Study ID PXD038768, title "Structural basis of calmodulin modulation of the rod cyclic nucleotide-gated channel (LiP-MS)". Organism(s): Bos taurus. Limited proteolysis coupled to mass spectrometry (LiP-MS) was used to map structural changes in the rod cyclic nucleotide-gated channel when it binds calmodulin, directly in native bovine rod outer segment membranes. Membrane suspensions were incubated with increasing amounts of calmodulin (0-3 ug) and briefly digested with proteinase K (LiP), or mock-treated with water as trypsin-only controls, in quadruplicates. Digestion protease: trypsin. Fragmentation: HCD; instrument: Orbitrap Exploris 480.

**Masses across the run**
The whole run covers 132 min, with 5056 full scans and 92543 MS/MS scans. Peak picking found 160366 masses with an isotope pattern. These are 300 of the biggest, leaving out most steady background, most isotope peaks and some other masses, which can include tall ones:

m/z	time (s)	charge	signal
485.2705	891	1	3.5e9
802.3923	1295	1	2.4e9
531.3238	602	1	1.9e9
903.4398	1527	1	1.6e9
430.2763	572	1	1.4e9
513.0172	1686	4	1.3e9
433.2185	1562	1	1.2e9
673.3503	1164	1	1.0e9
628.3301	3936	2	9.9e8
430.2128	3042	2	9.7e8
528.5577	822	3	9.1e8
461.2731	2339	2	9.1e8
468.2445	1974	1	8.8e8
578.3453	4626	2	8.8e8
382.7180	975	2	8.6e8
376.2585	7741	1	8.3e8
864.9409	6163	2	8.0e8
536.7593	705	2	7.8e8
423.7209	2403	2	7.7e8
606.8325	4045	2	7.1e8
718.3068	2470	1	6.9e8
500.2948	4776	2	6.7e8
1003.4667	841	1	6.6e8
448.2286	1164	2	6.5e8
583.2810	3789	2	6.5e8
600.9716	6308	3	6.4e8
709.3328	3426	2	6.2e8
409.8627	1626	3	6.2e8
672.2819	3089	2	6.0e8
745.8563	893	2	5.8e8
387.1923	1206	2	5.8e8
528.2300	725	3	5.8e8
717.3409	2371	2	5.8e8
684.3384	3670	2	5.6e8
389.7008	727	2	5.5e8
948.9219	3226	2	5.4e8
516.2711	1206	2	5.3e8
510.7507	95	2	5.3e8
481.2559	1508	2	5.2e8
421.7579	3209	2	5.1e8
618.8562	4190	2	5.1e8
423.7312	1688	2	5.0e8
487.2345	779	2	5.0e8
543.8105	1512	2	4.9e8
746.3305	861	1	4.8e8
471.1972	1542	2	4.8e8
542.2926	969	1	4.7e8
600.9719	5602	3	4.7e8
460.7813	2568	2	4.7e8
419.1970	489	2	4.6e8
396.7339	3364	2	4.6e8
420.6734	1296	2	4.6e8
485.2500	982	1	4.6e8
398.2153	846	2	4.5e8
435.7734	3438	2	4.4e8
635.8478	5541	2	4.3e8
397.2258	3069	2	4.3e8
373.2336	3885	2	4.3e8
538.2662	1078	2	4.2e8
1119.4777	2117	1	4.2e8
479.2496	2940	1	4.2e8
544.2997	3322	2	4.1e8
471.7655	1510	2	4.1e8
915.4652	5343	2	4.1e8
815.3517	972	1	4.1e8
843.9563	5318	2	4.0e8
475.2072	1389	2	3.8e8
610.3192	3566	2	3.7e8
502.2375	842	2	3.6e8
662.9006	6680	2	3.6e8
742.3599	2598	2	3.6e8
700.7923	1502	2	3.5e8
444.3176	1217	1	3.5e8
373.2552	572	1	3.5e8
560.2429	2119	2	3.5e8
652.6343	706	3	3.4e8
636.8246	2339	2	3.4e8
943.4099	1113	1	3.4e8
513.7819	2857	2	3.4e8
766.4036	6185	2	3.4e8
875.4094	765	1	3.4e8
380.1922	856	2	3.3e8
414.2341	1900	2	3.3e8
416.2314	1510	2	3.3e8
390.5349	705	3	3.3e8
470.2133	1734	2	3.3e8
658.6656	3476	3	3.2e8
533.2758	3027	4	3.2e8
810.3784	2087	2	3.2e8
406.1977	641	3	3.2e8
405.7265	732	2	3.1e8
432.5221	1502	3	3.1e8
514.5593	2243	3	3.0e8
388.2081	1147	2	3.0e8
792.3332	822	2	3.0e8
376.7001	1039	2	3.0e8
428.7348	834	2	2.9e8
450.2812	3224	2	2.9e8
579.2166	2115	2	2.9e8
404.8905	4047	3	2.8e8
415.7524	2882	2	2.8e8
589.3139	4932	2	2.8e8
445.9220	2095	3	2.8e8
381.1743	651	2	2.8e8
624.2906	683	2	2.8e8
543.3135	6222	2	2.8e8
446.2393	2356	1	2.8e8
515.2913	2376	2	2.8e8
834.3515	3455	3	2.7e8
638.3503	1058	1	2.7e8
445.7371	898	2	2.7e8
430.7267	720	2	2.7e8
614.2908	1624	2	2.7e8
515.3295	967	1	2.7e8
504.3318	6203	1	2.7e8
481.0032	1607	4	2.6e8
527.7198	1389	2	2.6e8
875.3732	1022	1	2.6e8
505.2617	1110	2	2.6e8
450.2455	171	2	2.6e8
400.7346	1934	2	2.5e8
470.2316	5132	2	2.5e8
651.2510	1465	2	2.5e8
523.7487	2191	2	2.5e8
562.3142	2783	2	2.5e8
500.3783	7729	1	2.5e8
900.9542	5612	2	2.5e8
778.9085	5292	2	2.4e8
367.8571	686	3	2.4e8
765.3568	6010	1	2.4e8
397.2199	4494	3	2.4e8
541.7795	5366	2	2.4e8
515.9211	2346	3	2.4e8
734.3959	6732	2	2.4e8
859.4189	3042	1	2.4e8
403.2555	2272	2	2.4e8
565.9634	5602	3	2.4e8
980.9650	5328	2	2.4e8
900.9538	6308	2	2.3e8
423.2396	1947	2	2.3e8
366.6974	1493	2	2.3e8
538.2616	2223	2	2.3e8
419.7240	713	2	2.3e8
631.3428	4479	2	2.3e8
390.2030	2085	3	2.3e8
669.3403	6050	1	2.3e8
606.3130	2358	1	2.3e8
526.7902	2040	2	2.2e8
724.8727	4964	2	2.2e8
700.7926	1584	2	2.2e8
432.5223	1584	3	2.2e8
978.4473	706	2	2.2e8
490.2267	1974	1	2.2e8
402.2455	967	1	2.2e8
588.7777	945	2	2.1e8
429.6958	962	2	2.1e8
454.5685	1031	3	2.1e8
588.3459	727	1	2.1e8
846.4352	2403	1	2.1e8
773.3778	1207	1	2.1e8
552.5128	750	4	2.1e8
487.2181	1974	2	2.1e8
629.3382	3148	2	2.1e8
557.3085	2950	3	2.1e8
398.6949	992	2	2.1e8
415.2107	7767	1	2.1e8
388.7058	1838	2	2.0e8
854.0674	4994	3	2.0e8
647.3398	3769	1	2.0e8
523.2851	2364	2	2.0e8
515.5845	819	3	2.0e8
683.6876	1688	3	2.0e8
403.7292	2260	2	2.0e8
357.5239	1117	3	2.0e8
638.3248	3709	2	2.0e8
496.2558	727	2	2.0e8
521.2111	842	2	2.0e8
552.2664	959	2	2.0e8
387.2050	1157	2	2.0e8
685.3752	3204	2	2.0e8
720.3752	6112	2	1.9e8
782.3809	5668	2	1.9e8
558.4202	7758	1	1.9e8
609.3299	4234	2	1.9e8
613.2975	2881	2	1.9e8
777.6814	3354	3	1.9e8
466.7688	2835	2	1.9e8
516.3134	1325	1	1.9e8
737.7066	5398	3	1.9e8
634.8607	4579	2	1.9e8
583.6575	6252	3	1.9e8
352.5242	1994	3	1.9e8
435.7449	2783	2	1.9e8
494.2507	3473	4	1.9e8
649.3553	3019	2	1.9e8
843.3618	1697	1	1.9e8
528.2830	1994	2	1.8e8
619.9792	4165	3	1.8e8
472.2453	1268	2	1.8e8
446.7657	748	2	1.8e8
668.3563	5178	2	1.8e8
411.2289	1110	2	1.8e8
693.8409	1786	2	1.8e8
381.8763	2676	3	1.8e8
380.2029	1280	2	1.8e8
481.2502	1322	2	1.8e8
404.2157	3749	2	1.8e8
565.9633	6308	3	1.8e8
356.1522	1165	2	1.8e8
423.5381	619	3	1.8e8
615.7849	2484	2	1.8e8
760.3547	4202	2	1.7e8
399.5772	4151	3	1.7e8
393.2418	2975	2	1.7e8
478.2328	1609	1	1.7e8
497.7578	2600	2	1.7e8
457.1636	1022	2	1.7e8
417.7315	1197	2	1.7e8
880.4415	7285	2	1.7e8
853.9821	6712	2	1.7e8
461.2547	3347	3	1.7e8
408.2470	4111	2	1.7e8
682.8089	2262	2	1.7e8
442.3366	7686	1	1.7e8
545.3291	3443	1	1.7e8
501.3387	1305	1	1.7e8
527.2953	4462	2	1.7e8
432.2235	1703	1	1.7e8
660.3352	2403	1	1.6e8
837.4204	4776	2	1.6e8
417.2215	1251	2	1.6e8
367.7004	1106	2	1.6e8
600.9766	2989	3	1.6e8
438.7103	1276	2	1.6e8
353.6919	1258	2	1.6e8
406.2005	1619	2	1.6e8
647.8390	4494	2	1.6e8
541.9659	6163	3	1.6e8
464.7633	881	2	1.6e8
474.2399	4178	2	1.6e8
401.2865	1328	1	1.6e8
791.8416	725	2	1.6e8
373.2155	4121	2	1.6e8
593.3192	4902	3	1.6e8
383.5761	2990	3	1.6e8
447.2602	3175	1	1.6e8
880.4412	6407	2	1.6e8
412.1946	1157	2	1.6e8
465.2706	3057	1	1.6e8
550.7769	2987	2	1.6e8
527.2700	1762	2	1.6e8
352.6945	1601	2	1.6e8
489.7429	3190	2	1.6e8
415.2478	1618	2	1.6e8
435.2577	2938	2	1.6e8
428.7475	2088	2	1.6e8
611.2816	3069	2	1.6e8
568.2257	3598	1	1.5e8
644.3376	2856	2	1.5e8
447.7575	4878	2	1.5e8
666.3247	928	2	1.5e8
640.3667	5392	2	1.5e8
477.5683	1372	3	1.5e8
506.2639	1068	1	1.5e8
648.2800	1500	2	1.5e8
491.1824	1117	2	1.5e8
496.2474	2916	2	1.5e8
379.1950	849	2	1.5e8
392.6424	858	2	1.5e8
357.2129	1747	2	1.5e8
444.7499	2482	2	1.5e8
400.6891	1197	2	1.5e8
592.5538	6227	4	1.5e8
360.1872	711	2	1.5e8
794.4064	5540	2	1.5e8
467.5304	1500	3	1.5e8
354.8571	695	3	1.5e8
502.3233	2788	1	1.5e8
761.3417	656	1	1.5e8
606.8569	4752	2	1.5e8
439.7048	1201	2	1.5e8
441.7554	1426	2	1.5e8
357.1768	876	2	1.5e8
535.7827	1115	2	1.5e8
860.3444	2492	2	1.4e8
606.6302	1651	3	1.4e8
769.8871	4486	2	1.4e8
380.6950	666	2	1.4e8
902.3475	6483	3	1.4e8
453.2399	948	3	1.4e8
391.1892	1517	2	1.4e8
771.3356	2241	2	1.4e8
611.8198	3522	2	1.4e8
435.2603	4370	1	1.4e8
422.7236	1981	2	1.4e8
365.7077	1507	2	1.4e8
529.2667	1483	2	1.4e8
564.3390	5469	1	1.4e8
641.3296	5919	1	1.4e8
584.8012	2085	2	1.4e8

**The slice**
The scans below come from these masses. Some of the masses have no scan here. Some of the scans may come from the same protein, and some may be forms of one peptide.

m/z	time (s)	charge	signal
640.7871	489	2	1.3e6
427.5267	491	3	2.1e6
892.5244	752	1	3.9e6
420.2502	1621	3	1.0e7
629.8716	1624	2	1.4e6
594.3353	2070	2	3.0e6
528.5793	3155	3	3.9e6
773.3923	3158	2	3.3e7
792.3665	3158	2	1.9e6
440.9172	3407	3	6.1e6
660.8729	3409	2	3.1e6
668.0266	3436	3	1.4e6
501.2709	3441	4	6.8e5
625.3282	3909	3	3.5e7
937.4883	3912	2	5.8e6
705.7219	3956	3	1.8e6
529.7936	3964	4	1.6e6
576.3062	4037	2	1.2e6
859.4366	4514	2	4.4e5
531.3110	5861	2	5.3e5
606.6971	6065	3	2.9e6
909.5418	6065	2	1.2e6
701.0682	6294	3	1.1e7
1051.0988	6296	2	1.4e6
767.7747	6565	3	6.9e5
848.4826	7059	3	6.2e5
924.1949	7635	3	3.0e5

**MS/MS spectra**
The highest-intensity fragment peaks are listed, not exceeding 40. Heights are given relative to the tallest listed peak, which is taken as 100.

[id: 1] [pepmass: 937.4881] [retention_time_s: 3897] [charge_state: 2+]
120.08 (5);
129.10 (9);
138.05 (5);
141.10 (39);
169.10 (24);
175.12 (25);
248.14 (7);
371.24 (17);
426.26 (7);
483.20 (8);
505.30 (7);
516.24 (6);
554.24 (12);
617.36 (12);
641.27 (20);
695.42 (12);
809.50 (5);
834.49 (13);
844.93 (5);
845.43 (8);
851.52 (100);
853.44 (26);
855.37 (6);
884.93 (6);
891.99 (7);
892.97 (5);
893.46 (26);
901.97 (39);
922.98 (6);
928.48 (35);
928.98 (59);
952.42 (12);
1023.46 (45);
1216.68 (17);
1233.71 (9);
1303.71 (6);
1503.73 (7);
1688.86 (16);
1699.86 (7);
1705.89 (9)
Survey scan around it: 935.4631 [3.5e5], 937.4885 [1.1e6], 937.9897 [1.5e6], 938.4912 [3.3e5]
Putative peptide: APPC(cam)GASPGLDGGPLRPVR
Assignment confidence: probable, 90%
Close rivals: none
Ion assignments:
851.52 → y8
928.98 → precursor-NH3^2
1023.46 → b11
141.10 → a2
901.97 → y18^2
928.48 → precursor-H2O^2
893.46 → y18-NH3^2
853.44 → y17^2
175.12 → y1
169.10 → b2
641.27 → b7
371.24 → y3
1216.68 → y12-NH3
1688.86 → y17-NH3
834.49 → y8-NH3
554.24 → b6
617.36 → y12^2
1705.89 → y17
1233.71 → y12
483.20 → b5
845.43 → y17-NH3^2 iso1
248.14 → b3-H2O
1699.86 → b18
1503.73 → b16
1303.71 → y13-NH3
844.93 → y17-NH3^2

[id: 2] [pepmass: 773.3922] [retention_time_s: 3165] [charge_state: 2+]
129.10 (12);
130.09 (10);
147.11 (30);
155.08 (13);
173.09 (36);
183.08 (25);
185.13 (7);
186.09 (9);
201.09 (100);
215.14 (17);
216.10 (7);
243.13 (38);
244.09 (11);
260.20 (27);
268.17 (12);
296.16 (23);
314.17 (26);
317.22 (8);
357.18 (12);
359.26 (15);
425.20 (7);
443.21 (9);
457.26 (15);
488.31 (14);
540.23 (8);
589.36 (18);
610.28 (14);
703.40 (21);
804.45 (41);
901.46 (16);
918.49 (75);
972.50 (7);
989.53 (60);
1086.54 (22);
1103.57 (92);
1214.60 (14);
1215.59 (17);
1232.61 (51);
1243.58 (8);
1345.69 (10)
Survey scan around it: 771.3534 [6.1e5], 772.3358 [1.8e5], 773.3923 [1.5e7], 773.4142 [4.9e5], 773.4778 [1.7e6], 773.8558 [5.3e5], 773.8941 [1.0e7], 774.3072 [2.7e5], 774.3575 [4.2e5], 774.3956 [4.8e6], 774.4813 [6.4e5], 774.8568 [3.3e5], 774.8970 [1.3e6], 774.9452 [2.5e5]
Putative peptide: EALENANTNTEVLK
Assignment confidence: confident, 99%
Close rivals: none
Ion assignments:
201.09 → b2
1103.57 → y10
918.49 → y8
989.53 → y9
1232.61 → y11
804.45 → y7
243.13 → int LE
173.09 → a2
147.11 → y1
260.20 → y2
314.17 → b3
183.08 → b2-H2O
296.16 → b3-H2O
1086.54 → y10-NH3
703.40 → y6
589.36 → y5
215.14 → int LE-CO
1215.59 → y11-NH3
901.46 → y8-NH3
359.26 → y3
488.31 → y4
1214.60 → y11-H2O
610.28 → b6-H2O
357.18 → int LEN
129.10 → y1-H2O
244.09 → int EN
130.09 → y1-NH3
1345.69 → y12
186.09 → int NA
443.21 → b4
540.23 → b5-NH3
185.13 → int AL
216.10 → int NT
972.50 → y9-NH3
425.20 → b4-H2O

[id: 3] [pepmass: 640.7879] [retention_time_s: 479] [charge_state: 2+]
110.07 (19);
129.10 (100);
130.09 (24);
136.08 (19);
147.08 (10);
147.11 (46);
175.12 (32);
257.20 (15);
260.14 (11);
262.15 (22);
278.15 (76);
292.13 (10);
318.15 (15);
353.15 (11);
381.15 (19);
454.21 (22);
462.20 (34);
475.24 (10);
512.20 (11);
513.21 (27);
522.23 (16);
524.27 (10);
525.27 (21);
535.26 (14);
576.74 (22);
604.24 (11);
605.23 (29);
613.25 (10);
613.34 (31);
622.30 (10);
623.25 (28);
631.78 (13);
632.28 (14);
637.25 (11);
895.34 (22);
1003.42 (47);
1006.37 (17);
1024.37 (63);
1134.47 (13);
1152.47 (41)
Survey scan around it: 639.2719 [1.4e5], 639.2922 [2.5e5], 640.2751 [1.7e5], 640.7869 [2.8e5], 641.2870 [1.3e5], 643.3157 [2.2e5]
Putative peptide: KKEEEDEDMK
Assignment confidence: confident, 99%
Close rivals: none
Ion assignments:
129.10 → y1-H2O
278.15 → y2
1024.37 → y8
1003.42 → b8
147.11 → y1
1152.47 → y9
130.09 → y1-NH3
576.74 → y9^2
895.34 → y7
1006.37 → y8-H2O
522.23 → y4
257.20 → b2
632.28 → precursor-NH3^2
1134.47 → b9
631.78 → precursor-H2O^2
260.14 → y2-H2O
637.25 → y5

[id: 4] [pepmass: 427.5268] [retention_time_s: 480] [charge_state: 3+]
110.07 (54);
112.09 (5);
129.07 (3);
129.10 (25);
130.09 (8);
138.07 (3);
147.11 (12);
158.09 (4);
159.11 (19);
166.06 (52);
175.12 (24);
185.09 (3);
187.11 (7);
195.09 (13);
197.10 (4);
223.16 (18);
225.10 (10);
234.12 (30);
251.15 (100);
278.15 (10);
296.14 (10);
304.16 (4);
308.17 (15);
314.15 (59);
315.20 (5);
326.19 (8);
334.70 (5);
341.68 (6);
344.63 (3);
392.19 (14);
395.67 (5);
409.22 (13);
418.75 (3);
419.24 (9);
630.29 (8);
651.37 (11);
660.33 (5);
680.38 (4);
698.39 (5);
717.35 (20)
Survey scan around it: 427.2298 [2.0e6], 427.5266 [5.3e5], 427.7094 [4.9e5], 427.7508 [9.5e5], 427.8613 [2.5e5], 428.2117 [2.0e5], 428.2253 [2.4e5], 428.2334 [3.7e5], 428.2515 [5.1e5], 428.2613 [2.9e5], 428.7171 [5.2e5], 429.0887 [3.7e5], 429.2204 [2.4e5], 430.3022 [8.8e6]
Putative peptide: KKEEEDEDMK
Assignment confidence: probable, 90%
Close rivals: none
Ion assignments:
129.10 → b2^2
147.11 → y1
278.15 → y2
130.09 → y1-NH3

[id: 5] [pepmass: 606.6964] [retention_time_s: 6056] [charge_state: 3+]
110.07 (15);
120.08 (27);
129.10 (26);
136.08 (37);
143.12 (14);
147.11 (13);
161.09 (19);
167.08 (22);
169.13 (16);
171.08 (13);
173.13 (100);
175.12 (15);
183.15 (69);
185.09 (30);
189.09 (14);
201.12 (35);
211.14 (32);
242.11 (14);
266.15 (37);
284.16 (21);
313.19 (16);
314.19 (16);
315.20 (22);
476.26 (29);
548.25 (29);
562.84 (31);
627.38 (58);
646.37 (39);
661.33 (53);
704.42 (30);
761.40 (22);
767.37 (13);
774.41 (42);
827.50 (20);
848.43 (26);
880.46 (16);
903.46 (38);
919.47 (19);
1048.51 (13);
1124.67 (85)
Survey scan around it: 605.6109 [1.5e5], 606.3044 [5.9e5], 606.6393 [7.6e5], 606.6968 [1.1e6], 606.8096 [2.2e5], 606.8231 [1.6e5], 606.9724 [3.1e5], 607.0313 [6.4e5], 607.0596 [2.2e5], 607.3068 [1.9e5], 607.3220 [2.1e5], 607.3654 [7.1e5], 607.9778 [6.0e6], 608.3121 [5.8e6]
Putative peptide: TVPLPSVPSISLPSKPAK
Assignment confidence: probable, 90%
Close rivals: none
Ion assignments:
173.13 → a2
1124.67 → y11
627.38 → y6
266.15 → int PSV-H2O
201.12 → b2
562.84 → y11^2
704.42 → y14^2
129.10 → y1-H2O
315.20 → y3
284.16 → int PSV
827.50 → y8
314.19 → y6^2
313.19 → int PSK
147.11 → y1

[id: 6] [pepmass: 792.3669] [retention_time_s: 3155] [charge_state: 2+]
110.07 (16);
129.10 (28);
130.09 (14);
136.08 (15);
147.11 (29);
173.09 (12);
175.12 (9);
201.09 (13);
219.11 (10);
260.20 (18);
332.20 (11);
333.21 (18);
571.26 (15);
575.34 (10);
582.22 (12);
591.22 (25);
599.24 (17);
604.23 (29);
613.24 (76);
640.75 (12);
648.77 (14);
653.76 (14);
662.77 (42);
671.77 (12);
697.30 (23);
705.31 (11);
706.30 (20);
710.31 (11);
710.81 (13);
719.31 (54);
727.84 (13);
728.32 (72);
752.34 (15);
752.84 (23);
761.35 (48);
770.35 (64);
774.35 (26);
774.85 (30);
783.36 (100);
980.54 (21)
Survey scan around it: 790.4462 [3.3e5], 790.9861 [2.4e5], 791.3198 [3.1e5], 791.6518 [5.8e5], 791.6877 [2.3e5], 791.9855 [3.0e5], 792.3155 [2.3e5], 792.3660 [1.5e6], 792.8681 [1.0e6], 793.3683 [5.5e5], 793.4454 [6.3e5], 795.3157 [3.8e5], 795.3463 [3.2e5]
Putative peptide: EALENANTNTEVLK plus a calcium ion in place of two protons (+37.947 Da), site not determined
Assignment confidence: possible, 40%
Close rivals: none
Ion assignments:
783.36 → precursor-H2O^2
147.11 → y1
129.10 → y1-H2O
260.20 → y2
130.09 → y1-NH3
201.09 → b2
727.84 → y13^2
173.09 → a2

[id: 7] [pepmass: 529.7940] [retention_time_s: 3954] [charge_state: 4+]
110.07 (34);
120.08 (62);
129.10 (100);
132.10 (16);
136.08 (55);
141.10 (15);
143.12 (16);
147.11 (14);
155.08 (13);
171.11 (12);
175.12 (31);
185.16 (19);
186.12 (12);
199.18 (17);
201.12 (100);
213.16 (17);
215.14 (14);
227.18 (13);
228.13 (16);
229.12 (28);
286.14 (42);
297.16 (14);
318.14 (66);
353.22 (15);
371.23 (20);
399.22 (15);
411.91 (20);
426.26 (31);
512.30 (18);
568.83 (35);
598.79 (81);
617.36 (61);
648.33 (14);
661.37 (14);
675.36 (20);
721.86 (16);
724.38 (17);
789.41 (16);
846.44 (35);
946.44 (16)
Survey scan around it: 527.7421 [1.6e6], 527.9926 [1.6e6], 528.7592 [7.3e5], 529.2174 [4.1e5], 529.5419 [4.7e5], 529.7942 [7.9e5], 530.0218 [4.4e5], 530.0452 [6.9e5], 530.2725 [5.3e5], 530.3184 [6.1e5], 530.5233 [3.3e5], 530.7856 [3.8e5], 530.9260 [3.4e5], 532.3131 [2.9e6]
Putative peptide: LKAPPC(cam)GASPGLDGGPLRPVR picked at isotope +1
Assignment confidence: probable, 85%
Close rivals: none
Ion assignments:
617.36 → y12^2
568.83 → y11^2
426.26 → y8^2
175.12 → y1
411.91 → y12^3
724.38 → b7
186.12 → y3^2

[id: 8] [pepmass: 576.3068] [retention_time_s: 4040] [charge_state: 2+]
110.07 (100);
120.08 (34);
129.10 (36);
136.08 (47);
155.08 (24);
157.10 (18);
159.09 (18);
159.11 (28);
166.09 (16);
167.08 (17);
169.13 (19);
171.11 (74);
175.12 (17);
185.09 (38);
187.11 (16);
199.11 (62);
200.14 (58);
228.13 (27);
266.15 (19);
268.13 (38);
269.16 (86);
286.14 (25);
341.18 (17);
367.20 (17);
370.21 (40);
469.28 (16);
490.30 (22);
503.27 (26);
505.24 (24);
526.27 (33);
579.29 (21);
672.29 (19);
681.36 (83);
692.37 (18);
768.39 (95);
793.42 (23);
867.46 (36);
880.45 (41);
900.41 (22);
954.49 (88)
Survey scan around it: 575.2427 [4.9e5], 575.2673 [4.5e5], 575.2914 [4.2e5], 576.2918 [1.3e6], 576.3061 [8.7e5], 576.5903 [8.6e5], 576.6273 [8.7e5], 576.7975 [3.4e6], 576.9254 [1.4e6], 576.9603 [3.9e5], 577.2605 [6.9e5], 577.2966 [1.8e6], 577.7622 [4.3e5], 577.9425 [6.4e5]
Putative peptide: GTLSTIEFQR
Assignment confidence: probable, 85%
Close rivals: none
Ion assignments:
880.45 → y7
120.08 → imm(F)
793.42 → y6
579.29 → y4
692.37 → y5
175.12 → y1
341.18 → b4-H2O

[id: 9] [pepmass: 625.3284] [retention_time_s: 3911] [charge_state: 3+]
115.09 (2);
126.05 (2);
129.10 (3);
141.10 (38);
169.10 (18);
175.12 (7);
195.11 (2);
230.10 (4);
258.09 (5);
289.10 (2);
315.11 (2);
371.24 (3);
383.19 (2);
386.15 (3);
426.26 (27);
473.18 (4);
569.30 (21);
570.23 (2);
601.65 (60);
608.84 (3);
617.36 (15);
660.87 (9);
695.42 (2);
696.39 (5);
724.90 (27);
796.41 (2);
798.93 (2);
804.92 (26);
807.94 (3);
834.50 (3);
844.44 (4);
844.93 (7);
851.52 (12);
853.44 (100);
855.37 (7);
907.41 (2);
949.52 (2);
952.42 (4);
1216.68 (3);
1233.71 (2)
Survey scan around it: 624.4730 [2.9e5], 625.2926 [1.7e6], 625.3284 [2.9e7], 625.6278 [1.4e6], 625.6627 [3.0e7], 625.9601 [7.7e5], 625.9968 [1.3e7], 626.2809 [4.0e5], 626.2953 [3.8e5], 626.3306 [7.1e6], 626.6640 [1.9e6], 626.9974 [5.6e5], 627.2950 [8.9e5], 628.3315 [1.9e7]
Same neutral mass as scan 1, in a different charge state and at about the same time. Recurring here: scan 1's b2, y1, y3, y8, y12, y12^2 and y17^2.
Putative peptide: APPC(cam)GASPGLDGGPLRPVR
Assignment confidence: confident, 99%
Close rivals: none
Ion assignments:
853.44 → y17^2
601.65 → y18^3
141.10 → a2
426.26 → y8^2
724.90 → y15^2
804.92 → y16^2
569.30 → y17^3
169.10 → b2
617.36 → y12^2
851.52 → y8
660.87 → y13^2
175.12 → y1
844.93 → y17-NH3^2
258.09 → int PC(cam)
696.39 → y14^2
844.44 → y17-H2O^2
473.18 → int PC(cam)GAS
230.10 → int PC(cam)-CO
371.24 → y3
1216.68 → y12-NH3
608.84 → y12-NH3^2
386.15 → int PC(cam)GA
834.50 → y8-NH3
315.11 → int PC(cam)G
949.52 → y9-NH3
1233.71 → y12
570.23 → int PPC(cam)GAS
796.41 → y16-NH3^2
289.10 → int C(cam)GA
383.19 → int PGLD
195.11 → int PP

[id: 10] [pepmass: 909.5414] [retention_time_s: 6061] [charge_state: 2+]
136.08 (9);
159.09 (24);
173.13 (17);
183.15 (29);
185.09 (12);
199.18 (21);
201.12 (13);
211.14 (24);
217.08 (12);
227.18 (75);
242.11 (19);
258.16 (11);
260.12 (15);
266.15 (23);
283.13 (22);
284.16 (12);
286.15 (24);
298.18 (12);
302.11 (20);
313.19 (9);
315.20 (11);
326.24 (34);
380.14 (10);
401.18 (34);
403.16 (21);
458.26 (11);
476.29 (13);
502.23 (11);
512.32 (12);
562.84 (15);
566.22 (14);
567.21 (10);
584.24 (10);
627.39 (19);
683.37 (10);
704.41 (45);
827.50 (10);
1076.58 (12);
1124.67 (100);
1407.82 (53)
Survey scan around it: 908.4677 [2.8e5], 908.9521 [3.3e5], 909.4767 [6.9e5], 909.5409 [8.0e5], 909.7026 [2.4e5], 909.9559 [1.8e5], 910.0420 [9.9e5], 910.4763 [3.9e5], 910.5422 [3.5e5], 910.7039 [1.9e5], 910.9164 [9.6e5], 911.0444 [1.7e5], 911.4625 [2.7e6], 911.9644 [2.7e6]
Same neutral mass as scan 5, in a different charge state and at about the same time. Shared peaks include scan 5's b2, y3, y8, y11, y11^2 and y14^2.
Putative peptide: TVPLPSVPSISLPSKPAK
Assignment confidence: probable, 90%
Close rivals: none
Ion assignments:
1124.67 → y11
1407.82 → y14
704.41 → y14^2
266.15 → int PSV-H2O
173.13 → a2
562.84 → y11^2
201.12 → b2
512.32 → y5-H2O
298.18 → b3
284.16 → int PSV
315.20 → y3
827.50 → y8
313.19 → int PSK

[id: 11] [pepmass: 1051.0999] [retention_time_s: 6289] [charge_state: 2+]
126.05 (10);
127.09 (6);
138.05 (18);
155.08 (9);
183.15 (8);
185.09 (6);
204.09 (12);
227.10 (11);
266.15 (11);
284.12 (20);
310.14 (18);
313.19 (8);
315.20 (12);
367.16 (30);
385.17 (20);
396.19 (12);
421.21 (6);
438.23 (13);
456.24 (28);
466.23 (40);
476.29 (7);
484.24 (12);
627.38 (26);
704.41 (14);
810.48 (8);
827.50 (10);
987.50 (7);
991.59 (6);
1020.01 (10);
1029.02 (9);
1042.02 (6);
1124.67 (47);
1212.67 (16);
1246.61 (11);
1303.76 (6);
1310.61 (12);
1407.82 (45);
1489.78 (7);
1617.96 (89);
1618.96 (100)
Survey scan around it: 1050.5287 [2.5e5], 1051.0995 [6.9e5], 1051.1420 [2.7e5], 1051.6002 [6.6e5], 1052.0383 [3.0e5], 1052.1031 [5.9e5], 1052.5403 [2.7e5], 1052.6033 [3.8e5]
Compared with scan 10, the neutral mass is about 283.12 Da heavier. Recurring here: scan 10's y3, y8, y11, y14 and y14^2. Shifted by that mass: that scan's b2 to 484.24 (b5 here).
Putative peptide: GPETVPLPSVPSISLPSKPAK
Assignment confidence: probable, 90%
Close rivals: none
Ion assignments:
1618.96 → y16 iso1
1617.96 → y16
1124.67 → y11
1407.82 → y14
466.23 → b5-H2O
367.16 → b4-H2O
456.24 → a5
627.38 → y6
284.12 → b3
385.17 → b4
704.41 → y14^2
484.24 → b5
315.20 → y3
227.10 → int PE
827.50 → y8
155.08 → b2
313.19 → int PSK
810.48 → y8-NH3
127.09 → a2
185.09 → int PS

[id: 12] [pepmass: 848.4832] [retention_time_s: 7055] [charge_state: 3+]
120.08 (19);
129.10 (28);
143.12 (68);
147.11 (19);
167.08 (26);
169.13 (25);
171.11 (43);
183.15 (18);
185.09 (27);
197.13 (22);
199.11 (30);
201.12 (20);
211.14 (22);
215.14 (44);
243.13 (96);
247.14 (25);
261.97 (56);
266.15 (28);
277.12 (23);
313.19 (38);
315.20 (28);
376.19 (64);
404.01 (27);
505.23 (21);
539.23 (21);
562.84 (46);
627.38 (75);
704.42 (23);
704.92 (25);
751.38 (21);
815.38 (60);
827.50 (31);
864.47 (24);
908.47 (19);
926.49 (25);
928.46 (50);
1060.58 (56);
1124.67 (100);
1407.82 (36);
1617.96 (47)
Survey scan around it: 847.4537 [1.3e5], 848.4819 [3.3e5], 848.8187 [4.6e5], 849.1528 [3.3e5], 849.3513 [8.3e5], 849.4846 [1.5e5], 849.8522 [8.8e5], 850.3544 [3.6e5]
Against scan 11, this peptide measures about 442.24 Da heavier. Shared peaks include scan 11's y3, y6, y8, y11, y14, y14^2 and y16. Shifted by that mass: that scan's b5 to 926.49 (b9 here).
Putative peptide: LEISGPETVPLPSVPSISLPSKPAK
Assignment confidence: probable, 90%
Close rivals: none
Ion assignments:
1124.67 → y11
243.13 → b2
627.38 → y6
1617.96 → y16
562.84 → y11^2
215.14 → a2
313.19 → int PSK
1407.82 → y14
827.50 → y8
315.20 → y3
129.10 → y1-H2O
185.09 → int PS
167.08 → int PS-H2O
169.13 → int VP-CO
704.92 → y14^2 iso1
926.49 → b9
704.42 → y14^2
197.13 → int VP
211.14 → int PL
201.12 → y2-NH3
908.47 → b9-H2O
147.11 → y1
183.15 → int PL-CO

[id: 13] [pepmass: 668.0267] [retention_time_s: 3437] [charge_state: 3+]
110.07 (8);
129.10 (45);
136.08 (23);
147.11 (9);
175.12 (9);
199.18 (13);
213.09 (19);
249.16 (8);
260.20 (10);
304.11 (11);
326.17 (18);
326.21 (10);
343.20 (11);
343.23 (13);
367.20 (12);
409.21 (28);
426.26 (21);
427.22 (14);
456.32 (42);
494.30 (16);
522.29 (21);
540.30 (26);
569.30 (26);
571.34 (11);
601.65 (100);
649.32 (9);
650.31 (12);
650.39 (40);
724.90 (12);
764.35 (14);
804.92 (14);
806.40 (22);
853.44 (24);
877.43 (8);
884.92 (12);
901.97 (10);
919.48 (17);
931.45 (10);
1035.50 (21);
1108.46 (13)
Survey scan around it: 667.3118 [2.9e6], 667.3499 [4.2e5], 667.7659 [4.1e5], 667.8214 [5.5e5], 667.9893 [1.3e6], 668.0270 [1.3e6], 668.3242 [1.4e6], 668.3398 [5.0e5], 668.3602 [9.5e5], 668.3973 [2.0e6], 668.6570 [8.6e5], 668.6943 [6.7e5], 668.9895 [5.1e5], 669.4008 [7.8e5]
Compared with scan 9, the neutral mass is about 128.09 Da heavier. The peaks in common include that scan's y1, y8^2, y15^2, y16^2, y17^2, y17^3 and y18^3.
Putative peptide: KAPPC(cam)GASPGLDGGPLRPVR
Assignment confidence: probable, 90%
Close rivals: none
Ion assignments:
601.65 → y18^3
569.30 → y17^3
853.44 → y17^2
426.26 → y8^2
804.92 → y16^2
724.90 → y15^2
901.97 → y18^2
175.12 → y1

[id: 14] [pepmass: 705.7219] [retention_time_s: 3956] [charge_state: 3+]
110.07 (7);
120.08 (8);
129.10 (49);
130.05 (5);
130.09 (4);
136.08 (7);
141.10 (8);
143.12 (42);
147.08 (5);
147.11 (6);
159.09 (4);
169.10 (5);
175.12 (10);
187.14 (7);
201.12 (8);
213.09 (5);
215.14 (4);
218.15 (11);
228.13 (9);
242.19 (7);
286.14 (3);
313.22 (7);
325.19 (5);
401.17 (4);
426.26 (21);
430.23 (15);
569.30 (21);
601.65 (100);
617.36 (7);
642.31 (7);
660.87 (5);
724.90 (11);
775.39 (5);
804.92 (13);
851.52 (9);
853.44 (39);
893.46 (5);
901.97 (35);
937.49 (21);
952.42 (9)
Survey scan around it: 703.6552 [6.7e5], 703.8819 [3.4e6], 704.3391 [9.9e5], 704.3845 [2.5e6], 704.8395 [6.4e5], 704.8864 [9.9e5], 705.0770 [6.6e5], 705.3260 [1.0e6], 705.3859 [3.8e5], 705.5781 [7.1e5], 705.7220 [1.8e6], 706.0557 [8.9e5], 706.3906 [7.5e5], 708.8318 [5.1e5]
Relative to scan 13, this peptide measures about 113.09 Da heavier. Recurring here: that scan's y1, y8^2, y15^2, y16^2, y17^2, y18^2 and y18^3.
Putative peptide: LKAPPC(cam)GASPGLDGGPLRPVR
Assignment confidence: probable, 90%
Close rivals: none
Ion assignments:
601.65 → y18^3
853.44 → y17^2
901.97 → y18^2
426.26 → y8^2
937.49 → y19^2
804.92 → y16^2
724.90 → y15^2
175.12 → y1
851.52 → y8
242.19 → b2
617.36 → y12^2
313.22 → b3
660.87 → y13^2
893.46 → y18-NH3^2
325.19 → int GGPL
286.14 → int GLD

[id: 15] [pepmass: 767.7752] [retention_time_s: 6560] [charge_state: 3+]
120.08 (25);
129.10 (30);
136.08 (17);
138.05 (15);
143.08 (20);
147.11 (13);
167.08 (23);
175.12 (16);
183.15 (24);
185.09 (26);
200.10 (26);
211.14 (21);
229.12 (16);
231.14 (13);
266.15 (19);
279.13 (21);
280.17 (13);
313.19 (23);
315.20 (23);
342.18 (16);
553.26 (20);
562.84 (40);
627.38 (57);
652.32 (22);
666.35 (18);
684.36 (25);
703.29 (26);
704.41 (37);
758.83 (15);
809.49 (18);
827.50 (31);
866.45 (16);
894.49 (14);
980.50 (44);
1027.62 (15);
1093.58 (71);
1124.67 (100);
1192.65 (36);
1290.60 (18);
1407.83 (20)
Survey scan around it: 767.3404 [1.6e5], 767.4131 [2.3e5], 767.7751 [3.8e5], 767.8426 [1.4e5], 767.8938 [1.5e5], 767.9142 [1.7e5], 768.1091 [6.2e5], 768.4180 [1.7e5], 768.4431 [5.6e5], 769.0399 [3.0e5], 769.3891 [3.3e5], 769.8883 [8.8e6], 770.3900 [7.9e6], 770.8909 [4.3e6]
Compared with scan 11, this peptide measures about 200.12 Da heavier. Recurring here: scan 11's y3, y6, y8, y11, y14 and y14^2. Shifted by that mass: scan 11's b5 to 684.36 (b7 here).
Putative peptide: ISGPETVPLPSVPSISLPSKPAK
Assignment confidence: probable, 90%
Close rivals: none
Ion assignments:
1124.67 → y11
627.38 → y6
562.84 → y11^2
704.41 → y14^2
827.50 → y8
129.10 → y1-H2O
684.36 → b7
315.20 → y3
313.19 → int PSK
1407.83 → y14
666.35 → b7-H2O
809.49 → y16^2
1027.62 → y10
894.49 → b9
147.11 → y1

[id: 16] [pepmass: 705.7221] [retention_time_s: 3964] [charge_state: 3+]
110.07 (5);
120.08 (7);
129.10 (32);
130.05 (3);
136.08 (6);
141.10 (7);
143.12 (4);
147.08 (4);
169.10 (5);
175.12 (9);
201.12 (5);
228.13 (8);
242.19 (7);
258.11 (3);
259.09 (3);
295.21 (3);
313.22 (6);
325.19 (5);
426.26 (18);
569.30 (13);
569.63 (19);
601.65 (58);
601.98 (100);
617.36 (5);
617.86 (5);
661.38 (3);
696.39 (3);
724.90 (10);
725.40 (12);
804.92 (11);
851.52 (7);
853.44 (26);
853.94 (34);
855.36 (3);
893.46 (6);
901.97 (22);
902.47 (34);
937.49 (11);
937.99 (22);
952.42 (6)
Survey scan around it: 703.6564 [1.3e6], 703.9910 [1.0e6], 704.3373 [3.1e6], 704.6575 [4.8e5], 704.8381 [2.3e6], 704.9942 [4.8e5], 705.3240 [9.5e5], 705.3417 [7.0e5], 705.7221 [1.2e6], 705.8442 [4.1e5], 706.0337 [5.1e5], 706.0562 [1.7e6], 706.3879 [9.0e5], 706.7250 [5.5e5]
Same precursor as scan 14 and at about the same time. Shared peaks include scan 14's y8^2, y12^2, y15^2, y16^2, y17^2, y18^2, y18^3 and y19^2.
Putative peptide: LKAPPC(cam)GASPGLDGGPLRPVR
Assignment confidence: probable, 90%
Close rivals: none
Ion assignments:
601.98 → y18^3 iso1
601.65 → y18^3
902.47 → y18^2 iso1
853.94 → y17^2 iso1
853.44 → y17^2
901.97 → y18^2
937.99 → y19^2 iso1
426.26 → y8^2
725.40 → y15^2 iso1
804.92 → y16^2
937.49 → y19^2
724.90 → y15^2
175.12 → y1
851.52 → y8
242.19 → b2
313.22 → b3
893.46 → y18-NH3^2
617.86 → y12^2 iso1
617.36 → y12^2
325.19 → int GGPL
696.39 → y14^2
295.21 → b3-H2O

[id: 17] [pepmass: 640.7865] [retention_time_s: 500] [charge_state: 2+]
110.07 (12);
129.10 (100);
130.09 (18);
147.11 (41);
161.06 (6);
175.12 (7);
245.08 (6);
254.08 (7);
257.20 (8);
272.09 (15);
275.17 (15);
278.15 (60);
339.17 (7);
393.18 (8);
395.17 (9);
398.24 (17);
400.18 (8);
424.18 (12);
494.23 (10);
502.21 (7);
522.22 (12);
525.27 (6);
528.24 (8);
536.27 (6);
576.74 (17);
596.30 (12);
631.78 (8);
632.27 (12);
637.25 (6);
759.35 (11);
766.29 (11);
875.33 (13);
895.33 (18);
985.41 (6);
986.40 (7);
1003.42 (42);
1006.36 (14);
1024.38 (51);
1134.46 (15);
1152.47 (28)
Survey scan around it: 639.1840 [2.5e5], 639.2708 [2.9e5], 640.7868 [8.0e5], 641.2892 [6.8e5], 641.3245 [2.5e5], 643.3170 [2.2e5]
Same precursor as scan 3 and at about the same time. Recurring here: that scan's y1, y2, y4, y5, y7, y8, y9 and y9^2.
Putative peptide: KKEEEDEDMK
Assignment confidence: confident, 99%
Close rivals: none
Ion assignments:
129.10 → y1-H2O
278.15 → y2
1024.38 → y8
1003.42 → b8
147.11 → y1
1152.47 → y9
130.09 → y1-NH3
895.33 → y7
576.74 → y9^2
1134.46 → b9
1006.36 → y8-H2O
632.27 → precursor-NH3^2
522.22 → y4
759.35 → b6
766.29 → y6
257.20 → b2
631.78 → precursor-H2O^2
393.18 → y3
986.40 → b8-NH3
502.21 → b8^2
637.25 → y5
245.08 → int ED
985.41 → b8-H2O

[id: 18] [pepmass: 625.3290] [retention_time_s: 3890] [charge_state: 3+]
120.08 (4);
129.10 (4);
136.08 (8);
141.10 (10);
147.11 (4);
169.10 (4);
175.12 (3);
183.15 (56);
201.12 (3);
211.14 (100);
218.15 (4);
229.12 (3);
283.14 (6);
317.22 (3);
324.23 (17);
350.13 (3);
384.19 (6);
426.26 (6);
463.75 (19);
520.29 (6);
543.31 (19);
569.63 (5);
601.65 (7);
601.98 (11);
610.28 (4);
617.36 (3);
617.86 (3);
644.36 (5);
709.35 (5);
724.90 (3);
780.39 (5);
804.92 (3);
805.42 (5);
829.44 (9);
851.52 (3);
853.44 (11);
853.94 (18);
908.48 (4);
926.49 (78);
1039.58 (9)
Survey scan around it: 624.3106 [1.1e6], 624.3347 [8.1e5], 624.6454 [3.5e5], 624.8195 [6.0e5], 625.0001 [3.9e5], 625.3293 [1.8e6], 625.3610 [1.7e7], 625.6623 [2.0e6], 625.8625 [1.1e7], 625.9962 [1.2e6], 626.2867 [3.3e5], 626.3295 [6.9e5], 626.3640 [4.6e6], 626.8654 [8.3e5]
The same precursor as scan 9 and at about the same time. Shared peaks include that scan's y1, y8, y8^2, y12^2, y15^2, y16^2, y17^2 and y18^3.
Putative peptide: APPC(cam)GASPGLDGGPLRPVR
Assignment confidence: probable, 90%
Close rivals: none
Ion assignments:
853.94 → y17^2 iso1
601.98 → y18^3 iso1
853.44 → y17^2
141.10 → a2
601.65 → y18^3
426.26 → y8^2
805.42 → y16^2 iso1
169.10 → b2
724.90 → y15^2
804.92 → y16^2
617.86 → y12^2 iso1
617.36 → y12^2
851.52 → y8
175.12 → y1

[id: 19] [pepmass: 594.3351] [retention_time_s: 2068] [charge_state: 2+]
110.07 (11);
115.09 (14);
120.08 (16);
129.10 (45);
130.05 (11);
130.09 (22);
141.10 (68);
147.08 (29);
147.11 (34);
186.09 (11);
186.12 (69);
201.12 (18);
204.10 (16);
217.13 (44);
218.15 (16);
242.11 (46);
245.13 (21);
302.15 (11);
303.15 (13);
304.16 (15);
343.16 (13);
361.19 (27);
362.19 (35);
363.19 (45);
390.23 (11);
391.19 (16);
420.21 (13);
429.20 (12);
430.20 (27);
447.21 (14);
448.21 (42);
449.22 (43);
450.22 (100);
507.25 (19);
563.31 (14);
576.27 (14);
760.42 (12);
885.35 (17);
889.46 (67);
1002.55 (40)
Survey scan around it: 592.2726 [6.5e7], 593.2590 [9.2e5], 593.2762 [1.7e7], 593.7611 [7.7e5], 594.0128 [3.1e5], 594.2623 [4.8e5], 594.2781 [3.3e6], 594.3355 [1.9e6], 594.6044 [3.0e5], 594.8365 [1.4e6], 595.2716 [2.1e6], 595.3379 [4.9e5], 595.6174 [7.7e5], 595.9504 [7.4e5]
Putative peptide: (cam)-KIEQELTAAK
Assignment confidence: possible, 60%
Close rivals: K(cam)IEQELTAAK (unlikely, 30%)
Localization is not certain.
Ion assignments, taking the likeliest candidate:
186.12 → b1
889.46 → y8
129.10 → y1-H2O
1002.55 → y9
147.11 → y1
130.09 → y1-NH3
201.12 → y2-NH3
218.15 → y2
760.42 → y7
390.23 → y4

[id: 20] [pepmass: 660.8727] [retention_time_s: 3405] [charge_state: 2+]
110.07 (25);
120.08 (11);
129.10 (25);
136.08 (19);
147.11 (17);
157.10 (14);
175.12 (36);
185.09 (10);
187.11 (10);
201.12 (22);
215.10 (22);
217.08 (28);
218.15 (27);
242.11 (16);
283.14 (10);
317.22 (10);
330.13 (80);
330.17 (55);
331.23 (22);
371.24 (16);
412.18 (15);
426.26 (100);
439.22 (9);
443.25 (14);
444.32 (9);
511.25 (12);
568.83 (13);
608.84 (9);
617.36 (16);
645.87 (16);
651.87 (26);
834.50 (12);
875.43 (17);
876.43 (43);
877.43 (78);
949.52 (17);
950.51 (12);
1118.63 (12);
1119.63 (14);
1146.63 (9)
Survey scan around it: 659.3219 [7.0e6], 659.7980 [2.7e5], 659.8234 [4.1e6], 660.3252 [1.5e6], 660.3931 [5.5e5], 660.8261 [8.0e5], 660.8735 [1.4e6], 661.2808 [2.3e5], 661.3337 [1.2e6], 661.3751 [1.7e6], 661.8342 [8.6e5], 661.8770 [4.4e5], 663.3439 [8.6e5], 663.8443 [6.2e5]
Compared with scan 1, the neutral mass is about 553.23 Da lighter. Shared peaks include that scan's y1, y3 and y12^2. Shifted by that mass: that scan's b18 to 1146.63 (b12 here).
Putative peptide: SPGLDGGPLRPVR
Assignment confidence: confident, 99%
Close rivals: none
Ion assignments:
426.26 → y8^2
175.12 → y1
651.87 → precursor-H2O^2
949.52 → y9-NH3
242.11 → b3
617.36 → y12^2
371.24 → y3
1119.63 → y11-NH3
157.10 → a2
568.83 → y11^2
1118.63 → y11-H2O
834.50 → y8-NH3
185.09 → b2
1146.63 → b12
608.84 → y12-NH3^2

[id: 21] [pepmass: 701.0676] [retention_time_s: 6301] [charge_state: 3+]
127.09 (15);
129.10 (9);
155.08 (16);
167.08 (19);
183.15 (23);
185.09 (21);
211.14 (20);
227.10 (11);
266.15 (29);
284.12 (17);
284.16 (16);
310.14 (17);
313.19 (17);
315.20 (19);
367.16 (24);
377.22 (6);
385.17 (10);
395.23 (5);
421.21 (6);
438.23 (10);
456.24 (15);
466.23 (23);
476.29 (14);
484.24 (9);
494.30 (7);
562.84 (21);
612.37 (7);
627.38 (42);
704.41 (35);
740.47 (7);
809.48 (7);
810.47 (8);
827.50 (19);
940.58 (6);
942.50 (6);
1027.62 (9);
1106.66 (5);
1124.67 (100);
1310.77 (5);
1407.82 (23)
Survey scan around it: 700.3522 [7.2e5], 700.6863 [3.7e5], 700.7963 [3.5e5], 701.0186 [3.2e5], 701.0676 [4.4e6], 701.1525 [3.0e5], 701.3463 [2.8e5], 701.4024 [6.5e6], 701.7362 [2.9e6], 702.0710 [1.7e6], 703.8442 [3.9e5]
The same neutral mass as scan 11, in a different charge state and at about the same time. The peaks in common include that scan's b4, b5, y3, y6, y8, y11, y14 and y14^2.
Putative peptide: GPETVPLPSVPSISLPSKPAK
Assignment confidence: confident, 99%
Close rivals: none
Ion assignments:
1124.67 → y11
627.38 → y6
704.41 → y14^2
266.15 → int PSV-H2O
367.16 → b4-H2O
183.15 → int PL-CO
466.23 → b5-H2O
1407.82 → y14
185.09 → int PS
562.84 → y11^2
211.14 → int PL
315.20 → y3
167.08 → int PS-H2O
827.50 → y8
284.12 → b3
313.19 → int PSK
155.08 → b2
284.16 → int PSV
456.24 → a5
127.09 → a2
227.10 → int PE
385.17 → b4
129.10 → y1-H2O
484.24 → b5
1027.62 → y10
810.47 → y8-NH3
612.37 → y12^2
494.30 → int PLPSV
740.47 → y7
809.48 → y16^2
940.58 → y9
1310.77 → y13
395.23 → int PLPS
1106.66 → y11-H2O

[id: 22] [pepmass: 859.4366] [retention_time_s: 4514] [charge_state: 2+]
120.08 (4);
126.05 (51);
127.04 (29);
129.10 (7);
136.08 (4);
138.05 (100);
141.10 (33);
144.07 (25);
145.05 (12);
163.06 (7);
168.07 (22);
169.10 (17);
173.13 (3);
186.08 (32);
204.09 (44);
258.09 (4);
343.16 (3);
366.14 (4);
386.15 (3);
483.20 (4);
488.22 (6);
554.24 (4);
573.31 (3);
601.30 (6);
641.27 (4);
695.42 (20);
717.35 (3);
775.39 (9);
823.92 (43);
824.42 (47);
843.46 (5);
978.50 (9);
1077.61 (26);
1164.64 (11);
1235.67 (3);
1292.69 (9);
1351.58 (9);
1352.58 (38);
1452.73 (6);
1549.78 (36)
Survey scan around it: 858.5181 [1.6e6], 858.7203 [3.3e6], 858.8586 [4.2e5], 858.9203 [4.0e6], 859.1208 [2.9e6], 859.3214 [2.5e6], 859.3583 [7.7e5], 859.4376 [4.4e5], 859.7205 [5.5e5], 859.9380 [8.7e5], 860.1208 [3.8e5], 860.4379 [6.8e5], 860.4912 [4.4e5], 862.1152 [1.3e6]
Compared with scan 1, this peptide measures about 156.10 Da lighter. Recurring here: scan 1's b2, b5, b6 and b7. Moved by the same mass, divided by the ion's charge: scan 1's y8 to 695.42 (y7 here), y12 to 1077.61 (y11 here), y17 to 1549.78 (y16 here), y17^2 to 775.39 (y16^2 here), y18^2 to 823.92 (y17^2 here).
Putative peptide: APPC(cam)GASPGLDGGPLRPV
Assignment confidence: probable, 90%
Close rivals: none
Ion assignments:
824.42 → y17^2 iso1
823.92 → y17^2
1549.78 → y16
141.10 → a2
1077.61 → y11
695.42 → y7
169.10 → b2
1164.64 → y12
775.39 → y16^2
1292.69 → y14
1452.73 → y15
554.24 → b6
641.27 → b7
483.20 → b5
1235.67 → y13
343.16 → int GLDG
386.15 → int PC(cam)GA

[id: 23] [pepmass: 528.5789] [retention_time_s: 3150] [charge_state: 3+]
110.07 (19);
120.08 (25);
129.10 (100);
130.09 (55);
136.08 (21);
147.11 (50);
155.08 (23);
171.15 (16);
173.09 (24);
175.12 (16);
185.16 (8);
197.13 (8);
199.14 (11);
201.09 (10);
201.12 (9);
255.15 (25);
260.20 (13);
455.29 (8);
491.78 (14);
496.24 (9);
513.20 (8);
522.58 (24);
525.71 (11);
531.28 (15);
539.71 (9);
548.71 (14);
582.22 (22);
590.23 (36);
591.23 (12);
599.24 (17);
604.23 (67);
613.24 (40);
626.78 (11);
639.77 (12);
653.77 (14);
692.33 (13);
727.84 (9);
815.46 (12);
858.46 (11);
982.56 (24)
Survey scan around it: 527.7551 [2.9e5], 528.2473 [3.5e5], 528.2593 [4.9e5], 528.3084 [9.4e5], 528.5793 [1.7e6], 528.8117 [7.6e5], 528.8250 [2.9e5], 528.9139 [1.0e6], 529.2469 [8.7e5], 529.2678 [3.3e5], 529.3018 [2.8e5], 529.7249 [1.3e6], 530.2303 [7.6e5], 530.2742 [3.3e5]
Putative peptide: EALENANTNTEVLK, carrying a calcium ion in place of two protons (+37.947 Da) at an undetermined site
Assignment confidence: possible, 40%
Close rivals: none
Ion assignments:
129.10 → y1-H2O
130.09 → y1-NH3
147.11 → y1
522.58 → precursor-H2O^3
173.09 → a2
692.33 → y12^2
260.20 → y2
626.78 → y11-H2O^2
201.09 → b2
727.84 → y13^2

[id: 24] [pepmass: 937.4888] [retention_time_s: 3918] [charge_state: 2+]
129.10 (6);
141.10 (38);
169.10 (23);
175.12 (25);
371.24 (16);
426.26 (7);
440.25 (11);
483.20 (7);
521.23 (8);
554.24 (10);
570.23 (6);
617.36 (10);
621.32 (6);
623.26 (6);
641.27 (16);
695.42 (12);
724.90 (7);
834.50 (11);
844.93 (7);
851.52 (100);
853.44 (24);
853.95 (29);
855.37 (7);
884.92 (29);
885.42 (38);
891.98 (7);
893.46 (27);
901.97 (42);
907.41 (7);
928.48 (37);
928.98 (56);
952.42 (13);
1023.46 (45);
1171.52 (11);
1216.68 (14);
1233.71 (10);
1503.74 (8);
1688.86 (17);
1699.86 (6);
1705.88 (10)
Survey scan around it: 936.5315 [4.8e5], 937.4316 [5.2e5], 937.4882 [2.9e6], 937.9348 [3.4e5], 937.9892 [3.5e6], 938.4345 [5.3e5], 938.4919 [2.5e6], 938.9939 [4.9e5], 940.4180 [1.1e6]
The same neutral mass as scan 9, at another charge and at about the same time. Shared peaks include scan 9's b2, y1, y3, y8, y12, y12^2, y15^2 and y17^2.
Putative peptide: APPC(cam)GASPGLDGGPLRPVR
Assignment confidence: confident, 99%
Close rivals: none
Ion assignments:
851.52 → y8
928.98 → precursor-NH3^2
1023.46 → b11
901.97 → y18^2
141.10 → a2
928.48 → precursor-H2O^2
853.95 → y17^2 iso1
893.46 → y18-NH3^2
175.12 → y1
853.44 → y17^2
169.10 → b2
1688.86 → y17-NH3
641.27 → b7
371.24 → y3
1216.68 → y12-NH3
834.50 → y8-NH3
554.24 → b6
1233.71 → y12
1705.88 → y17
617.36 → y12^2
1503.74 → b16
844.93 → y17-NH3^2
483.20 → b5
724.90 → y15^2
623.26 → b7-H2O
570.23 → int PPC(cam)GAS
1699.86 → b18

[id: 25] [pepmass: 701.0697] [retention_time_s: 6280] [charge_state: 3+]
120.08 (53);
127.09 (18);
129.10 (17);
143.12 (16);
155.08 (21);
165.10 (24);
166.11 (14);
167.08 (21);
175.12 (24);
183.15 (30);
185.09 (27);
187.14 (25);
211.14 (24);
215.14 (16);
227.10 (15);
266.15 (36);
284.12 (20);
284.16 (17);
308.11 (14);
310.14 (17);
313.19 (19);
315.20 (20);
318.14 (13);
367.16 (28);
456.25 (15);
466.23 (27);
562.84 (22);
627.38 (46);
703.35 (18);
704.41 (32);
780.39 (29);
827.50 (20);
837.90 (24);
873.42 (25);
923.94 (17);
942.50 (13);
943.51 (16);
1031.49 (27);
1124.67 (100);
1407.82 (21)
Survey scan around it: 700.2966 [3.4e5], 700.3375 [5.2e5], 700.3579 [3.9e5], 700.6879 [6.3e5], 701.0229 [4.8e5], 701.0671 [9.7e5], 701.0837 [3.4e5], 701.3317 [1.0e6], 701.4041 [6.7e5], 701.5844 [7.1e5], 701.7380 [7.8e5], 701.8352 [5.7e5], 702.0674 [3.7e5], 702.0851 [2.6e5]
The same neutral mass as scan 11, in a different charge state and at about the same time. Shared peaks include scan 11's b2, b3, y3, y6, y8, y11, y14 and y14^2.
Putative peptide: GPETVPLPSVPSISLPSKPAK
Assignment confidence: probable, 90%
Close rivals: none
Ion assignments:
1124.67 → y11
627.38 → y6
266.15 → int PSV-H2O
704.41 → y14^2
367.16 → b4-H2O
466.23 → b5-H2O
562.84 → y11^2
155.08 → b2
1407.82 → y14
284.12 → b3
315.20 → y3
827.50 → y8
313.19 → int PSK
127.09 → a2
129.10 → y1-H2O
284.16 → int PSV

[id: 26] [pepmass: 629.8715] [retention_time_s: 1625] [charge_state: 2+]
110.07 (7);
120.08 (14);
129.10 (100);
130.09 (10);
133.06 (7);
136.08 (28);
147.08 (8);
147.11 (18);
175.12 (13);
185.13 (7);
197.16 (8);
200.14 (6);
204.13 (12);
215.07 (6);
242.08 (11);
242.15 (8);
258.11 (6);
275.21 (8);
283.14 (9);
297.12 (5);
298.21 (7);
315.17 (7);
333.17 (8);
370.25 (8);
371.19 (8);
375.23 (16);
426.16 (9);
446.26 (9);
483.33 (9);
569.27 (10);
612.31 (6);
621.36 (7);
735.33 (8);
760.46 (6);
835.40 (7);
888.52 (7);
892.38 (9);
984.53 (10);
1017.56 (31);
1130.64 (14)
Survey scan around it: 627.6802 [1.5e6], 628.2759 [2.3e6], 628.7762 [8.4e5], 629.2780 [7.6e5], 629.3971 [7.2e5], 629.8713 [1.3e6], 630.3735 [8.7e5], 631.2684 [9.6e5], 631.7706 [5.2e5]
Putative peptide: KIEQELTAAKK
Assignment confidence: confident, 99%
Close rivals: none
Ion assignments:
129.10 → y1-H2O
1017.56 → y9
147.11 → y1
1130.64 → y10
130.09 → y1-NH3
984.53 → b9
275.21 → y2
371.19 → int IEQ
888.52 → y8
621.36 → precursor-NH3^2
760.46 → y7

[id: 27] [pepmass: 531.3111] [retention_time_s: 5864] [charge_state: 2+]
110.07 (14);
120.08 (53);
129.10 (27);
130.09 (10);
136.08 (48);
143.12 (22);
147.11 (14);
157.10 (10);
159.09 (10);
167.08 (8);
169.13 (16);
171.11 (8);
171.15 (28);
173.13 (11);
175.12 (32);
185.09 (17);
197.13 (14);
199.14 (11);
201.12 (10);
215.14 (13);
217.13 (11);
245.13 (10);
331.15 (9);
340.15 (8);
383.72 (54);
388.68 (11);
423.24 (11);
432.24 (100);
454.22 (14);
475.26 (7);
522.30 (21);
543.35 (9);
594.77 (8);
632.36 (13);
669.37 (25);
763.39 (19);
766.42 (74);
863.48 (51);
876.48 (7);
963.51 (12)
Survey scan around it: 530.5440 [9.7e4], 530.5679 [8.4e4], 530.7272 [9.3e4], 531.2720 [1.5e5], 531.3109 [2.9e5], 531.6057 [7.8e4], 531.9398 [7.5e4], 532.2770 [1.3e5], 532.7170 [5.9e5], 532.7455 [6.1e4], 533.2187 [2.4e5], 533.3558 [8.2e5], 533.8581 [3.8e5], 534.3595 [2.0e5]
Putative peptide: VVPPFVFTR
Assignment confidence: confident, 99%
Close rivals: none
Ion assignments:
432.24 → y7^2
766.42 → y6
383.72 → y6^2
120.08 → imm(F)
863.48 → y7
175.12 → y1
171.15 → a2
669.37 → y5
522.30 → y4
169.13 → int VP-CO
197.13 → int VP
217.13 → int PF-CO
423.24 → y3
199.14 → b2
245.13 → int PF

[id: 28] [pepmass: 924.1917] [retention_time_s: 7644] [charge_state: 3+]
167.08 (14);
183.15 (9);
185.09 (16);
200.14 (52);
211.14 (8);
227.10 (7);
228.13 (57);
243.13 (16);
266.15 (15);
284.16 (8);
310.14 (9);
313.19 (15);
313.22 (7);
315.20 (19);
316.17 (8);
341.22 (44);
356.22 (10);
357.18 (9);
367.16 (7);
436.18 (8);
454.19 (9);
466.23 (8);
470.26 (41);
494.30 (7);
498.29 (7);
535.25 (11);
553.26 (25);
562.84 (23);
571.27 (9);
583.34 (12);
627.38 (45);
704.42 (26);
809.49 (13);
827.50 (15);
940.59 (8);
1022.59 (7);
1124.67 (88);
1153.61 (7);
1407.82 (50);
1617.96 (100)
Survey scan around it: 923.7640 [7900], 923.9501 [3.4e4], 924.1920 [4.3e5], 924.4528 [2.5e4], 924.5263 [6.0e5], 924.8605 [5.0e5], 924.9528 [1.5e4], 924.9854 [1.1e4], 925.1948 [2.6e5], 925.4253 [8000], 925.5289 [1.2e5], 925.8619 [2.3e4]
Compared with scan 12, this peptide measures about 227.13 Da heavier. The peaks in common include that scan's y3, y6, y8, y11, y11^2, y14, y14^2 and y16. Shifted by that mass: scan 12's b2 to 470.26 (b4 here), b9 to 1153.61 (b11 here).
Putative peptide: NLLEISGPETVPLPSVPSISLPSKPAK
Assignment confidence: probable, 90%
Close rivals: none
Ion assignments:
1617.96 → y16
1124.67 → y11
228.13 → b2
200.14 → a2
1407.82 → y14
627.38 → y6
341.22 → b3
470.26 → b4
704.42 → y14^2
562.84 → y11^2
315.20 → y3
243.13 → int LE
185.09 → int PS
827.50 → y8
313.19 → int PSK
266.15 → int PSV-H2O
167.08 → int PS-H2O
809.49 → y16^2
583.34 → b5
356.22 → int LLE
183.15 → int PL-CO
940.59 → y9
211.14 → int PL
284.16 → int PSV
313.22 → a3
494.30 → int PLPSV
227.10 → int PE
1153.61 → b11
498.29 → int PSISL
1022.59 → y20^2

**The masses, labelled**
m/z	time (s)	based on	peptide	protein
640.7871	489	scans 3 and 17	KKEEEDEDMK	CHMP4B
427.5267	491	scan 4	KKEEEDEDMK	CHMP4B
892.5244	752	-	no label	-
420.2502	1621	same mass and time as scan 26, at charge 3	KIEQELTAAKK	CHMP4B
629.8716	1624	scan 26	KIEQELTAAKK	CHMP4B
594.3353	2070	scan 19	(cam)-KIEQELTAAK (site uncertain)	CHMP4B
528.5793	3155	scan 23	EALENANTNTEVLK, carrying a calcium ion in place of two protons (+37.947 Da) at an undetermined site (only a guess)	CHMP4B, if the peptide is right
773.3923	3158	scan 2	EALENANTNTEVLK	CHMP4B
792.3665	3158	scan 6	EALENANTNTEVLK, carrying a calcium ion in place of two protons (+37.947 Da) at an undetermined site (only a guess)	CHMP4B, if the peptide is right
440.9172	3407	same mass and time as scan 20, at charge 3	SPGLDGGPLRPVR	SLC24A1
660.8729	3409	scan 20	SPGLDGGPLRPVR	SLC24A1
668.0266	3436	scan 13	KAPPC(cam)GASPGLDGGPLRPVR	SLC24A1
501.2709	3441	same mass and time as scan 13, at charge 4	KAPPC(cam)GASPGLDGGPLRPVR	SLC24A1
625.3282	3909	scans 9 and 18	APPC(cam)GASPGLDGGPLRPVR	SLC24A1
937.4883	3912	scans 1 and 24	APPC(cam)GASPGLDGGPLRPVR	SLC24A1
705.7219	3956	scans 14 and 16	LKAPPC(cam)GASPGLDGGPLRPVR	SLC24A1
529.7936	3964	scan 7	LKAPPC(cam)GASPGLDGGPLRPVR picked at isotope +1	SLC24A1
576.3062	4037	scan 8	GTLSTIEFQR	CHMP4B
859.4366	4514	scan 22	APPC(cam)GASPGLDGGPLRPV	SLC24A1
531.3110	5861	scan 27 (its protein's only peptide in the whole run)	VVPPFVFTR	TUSC2 (rests on one peptide)
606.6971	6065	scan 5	TVPLPSVPSISLPSKPAK	CHMP4B
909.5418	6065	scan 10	TVPLPSVPSISLPSKPAK	CHMP4B
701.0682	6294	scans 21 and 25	GPETVPLPSVPSISLPSKPAK	CHMP4B
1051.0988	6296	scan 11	GPETVPLPSVPSISLPSKPAK	CHMP4B
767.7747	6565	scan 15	ISGPETVPLPSVPSISLPSKPAK	CHMP4B
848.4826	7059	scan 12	LEISGPETVPLPSVPSISLPSKPAK	CHMP4B
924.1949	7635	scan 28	NLLEISGPETVPLPSVPSISLPSKPAK	CHMP4B

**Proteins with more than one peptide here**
- Scans 1, 7, 9, 13, 14, 16, 18, 20, 22 and 24: 5 peptides of Sodium/potassium/calcium exchanger 1 (SLC24A1, A0A3Q1M073). These scans cover residues 641-661 of its 1239 residues.
- Scans 2, 3, 4, 5, 8, 10, 11, 12, 15, 17, 19, 21, 25, 26 and 28: 10 peptides of CHMP4B protein (CHMP4B, Q08E32). These scans cover residues 46-56, 84-107 and 179-215 of its 224 residues. Scans 6 and 23 may belong here too.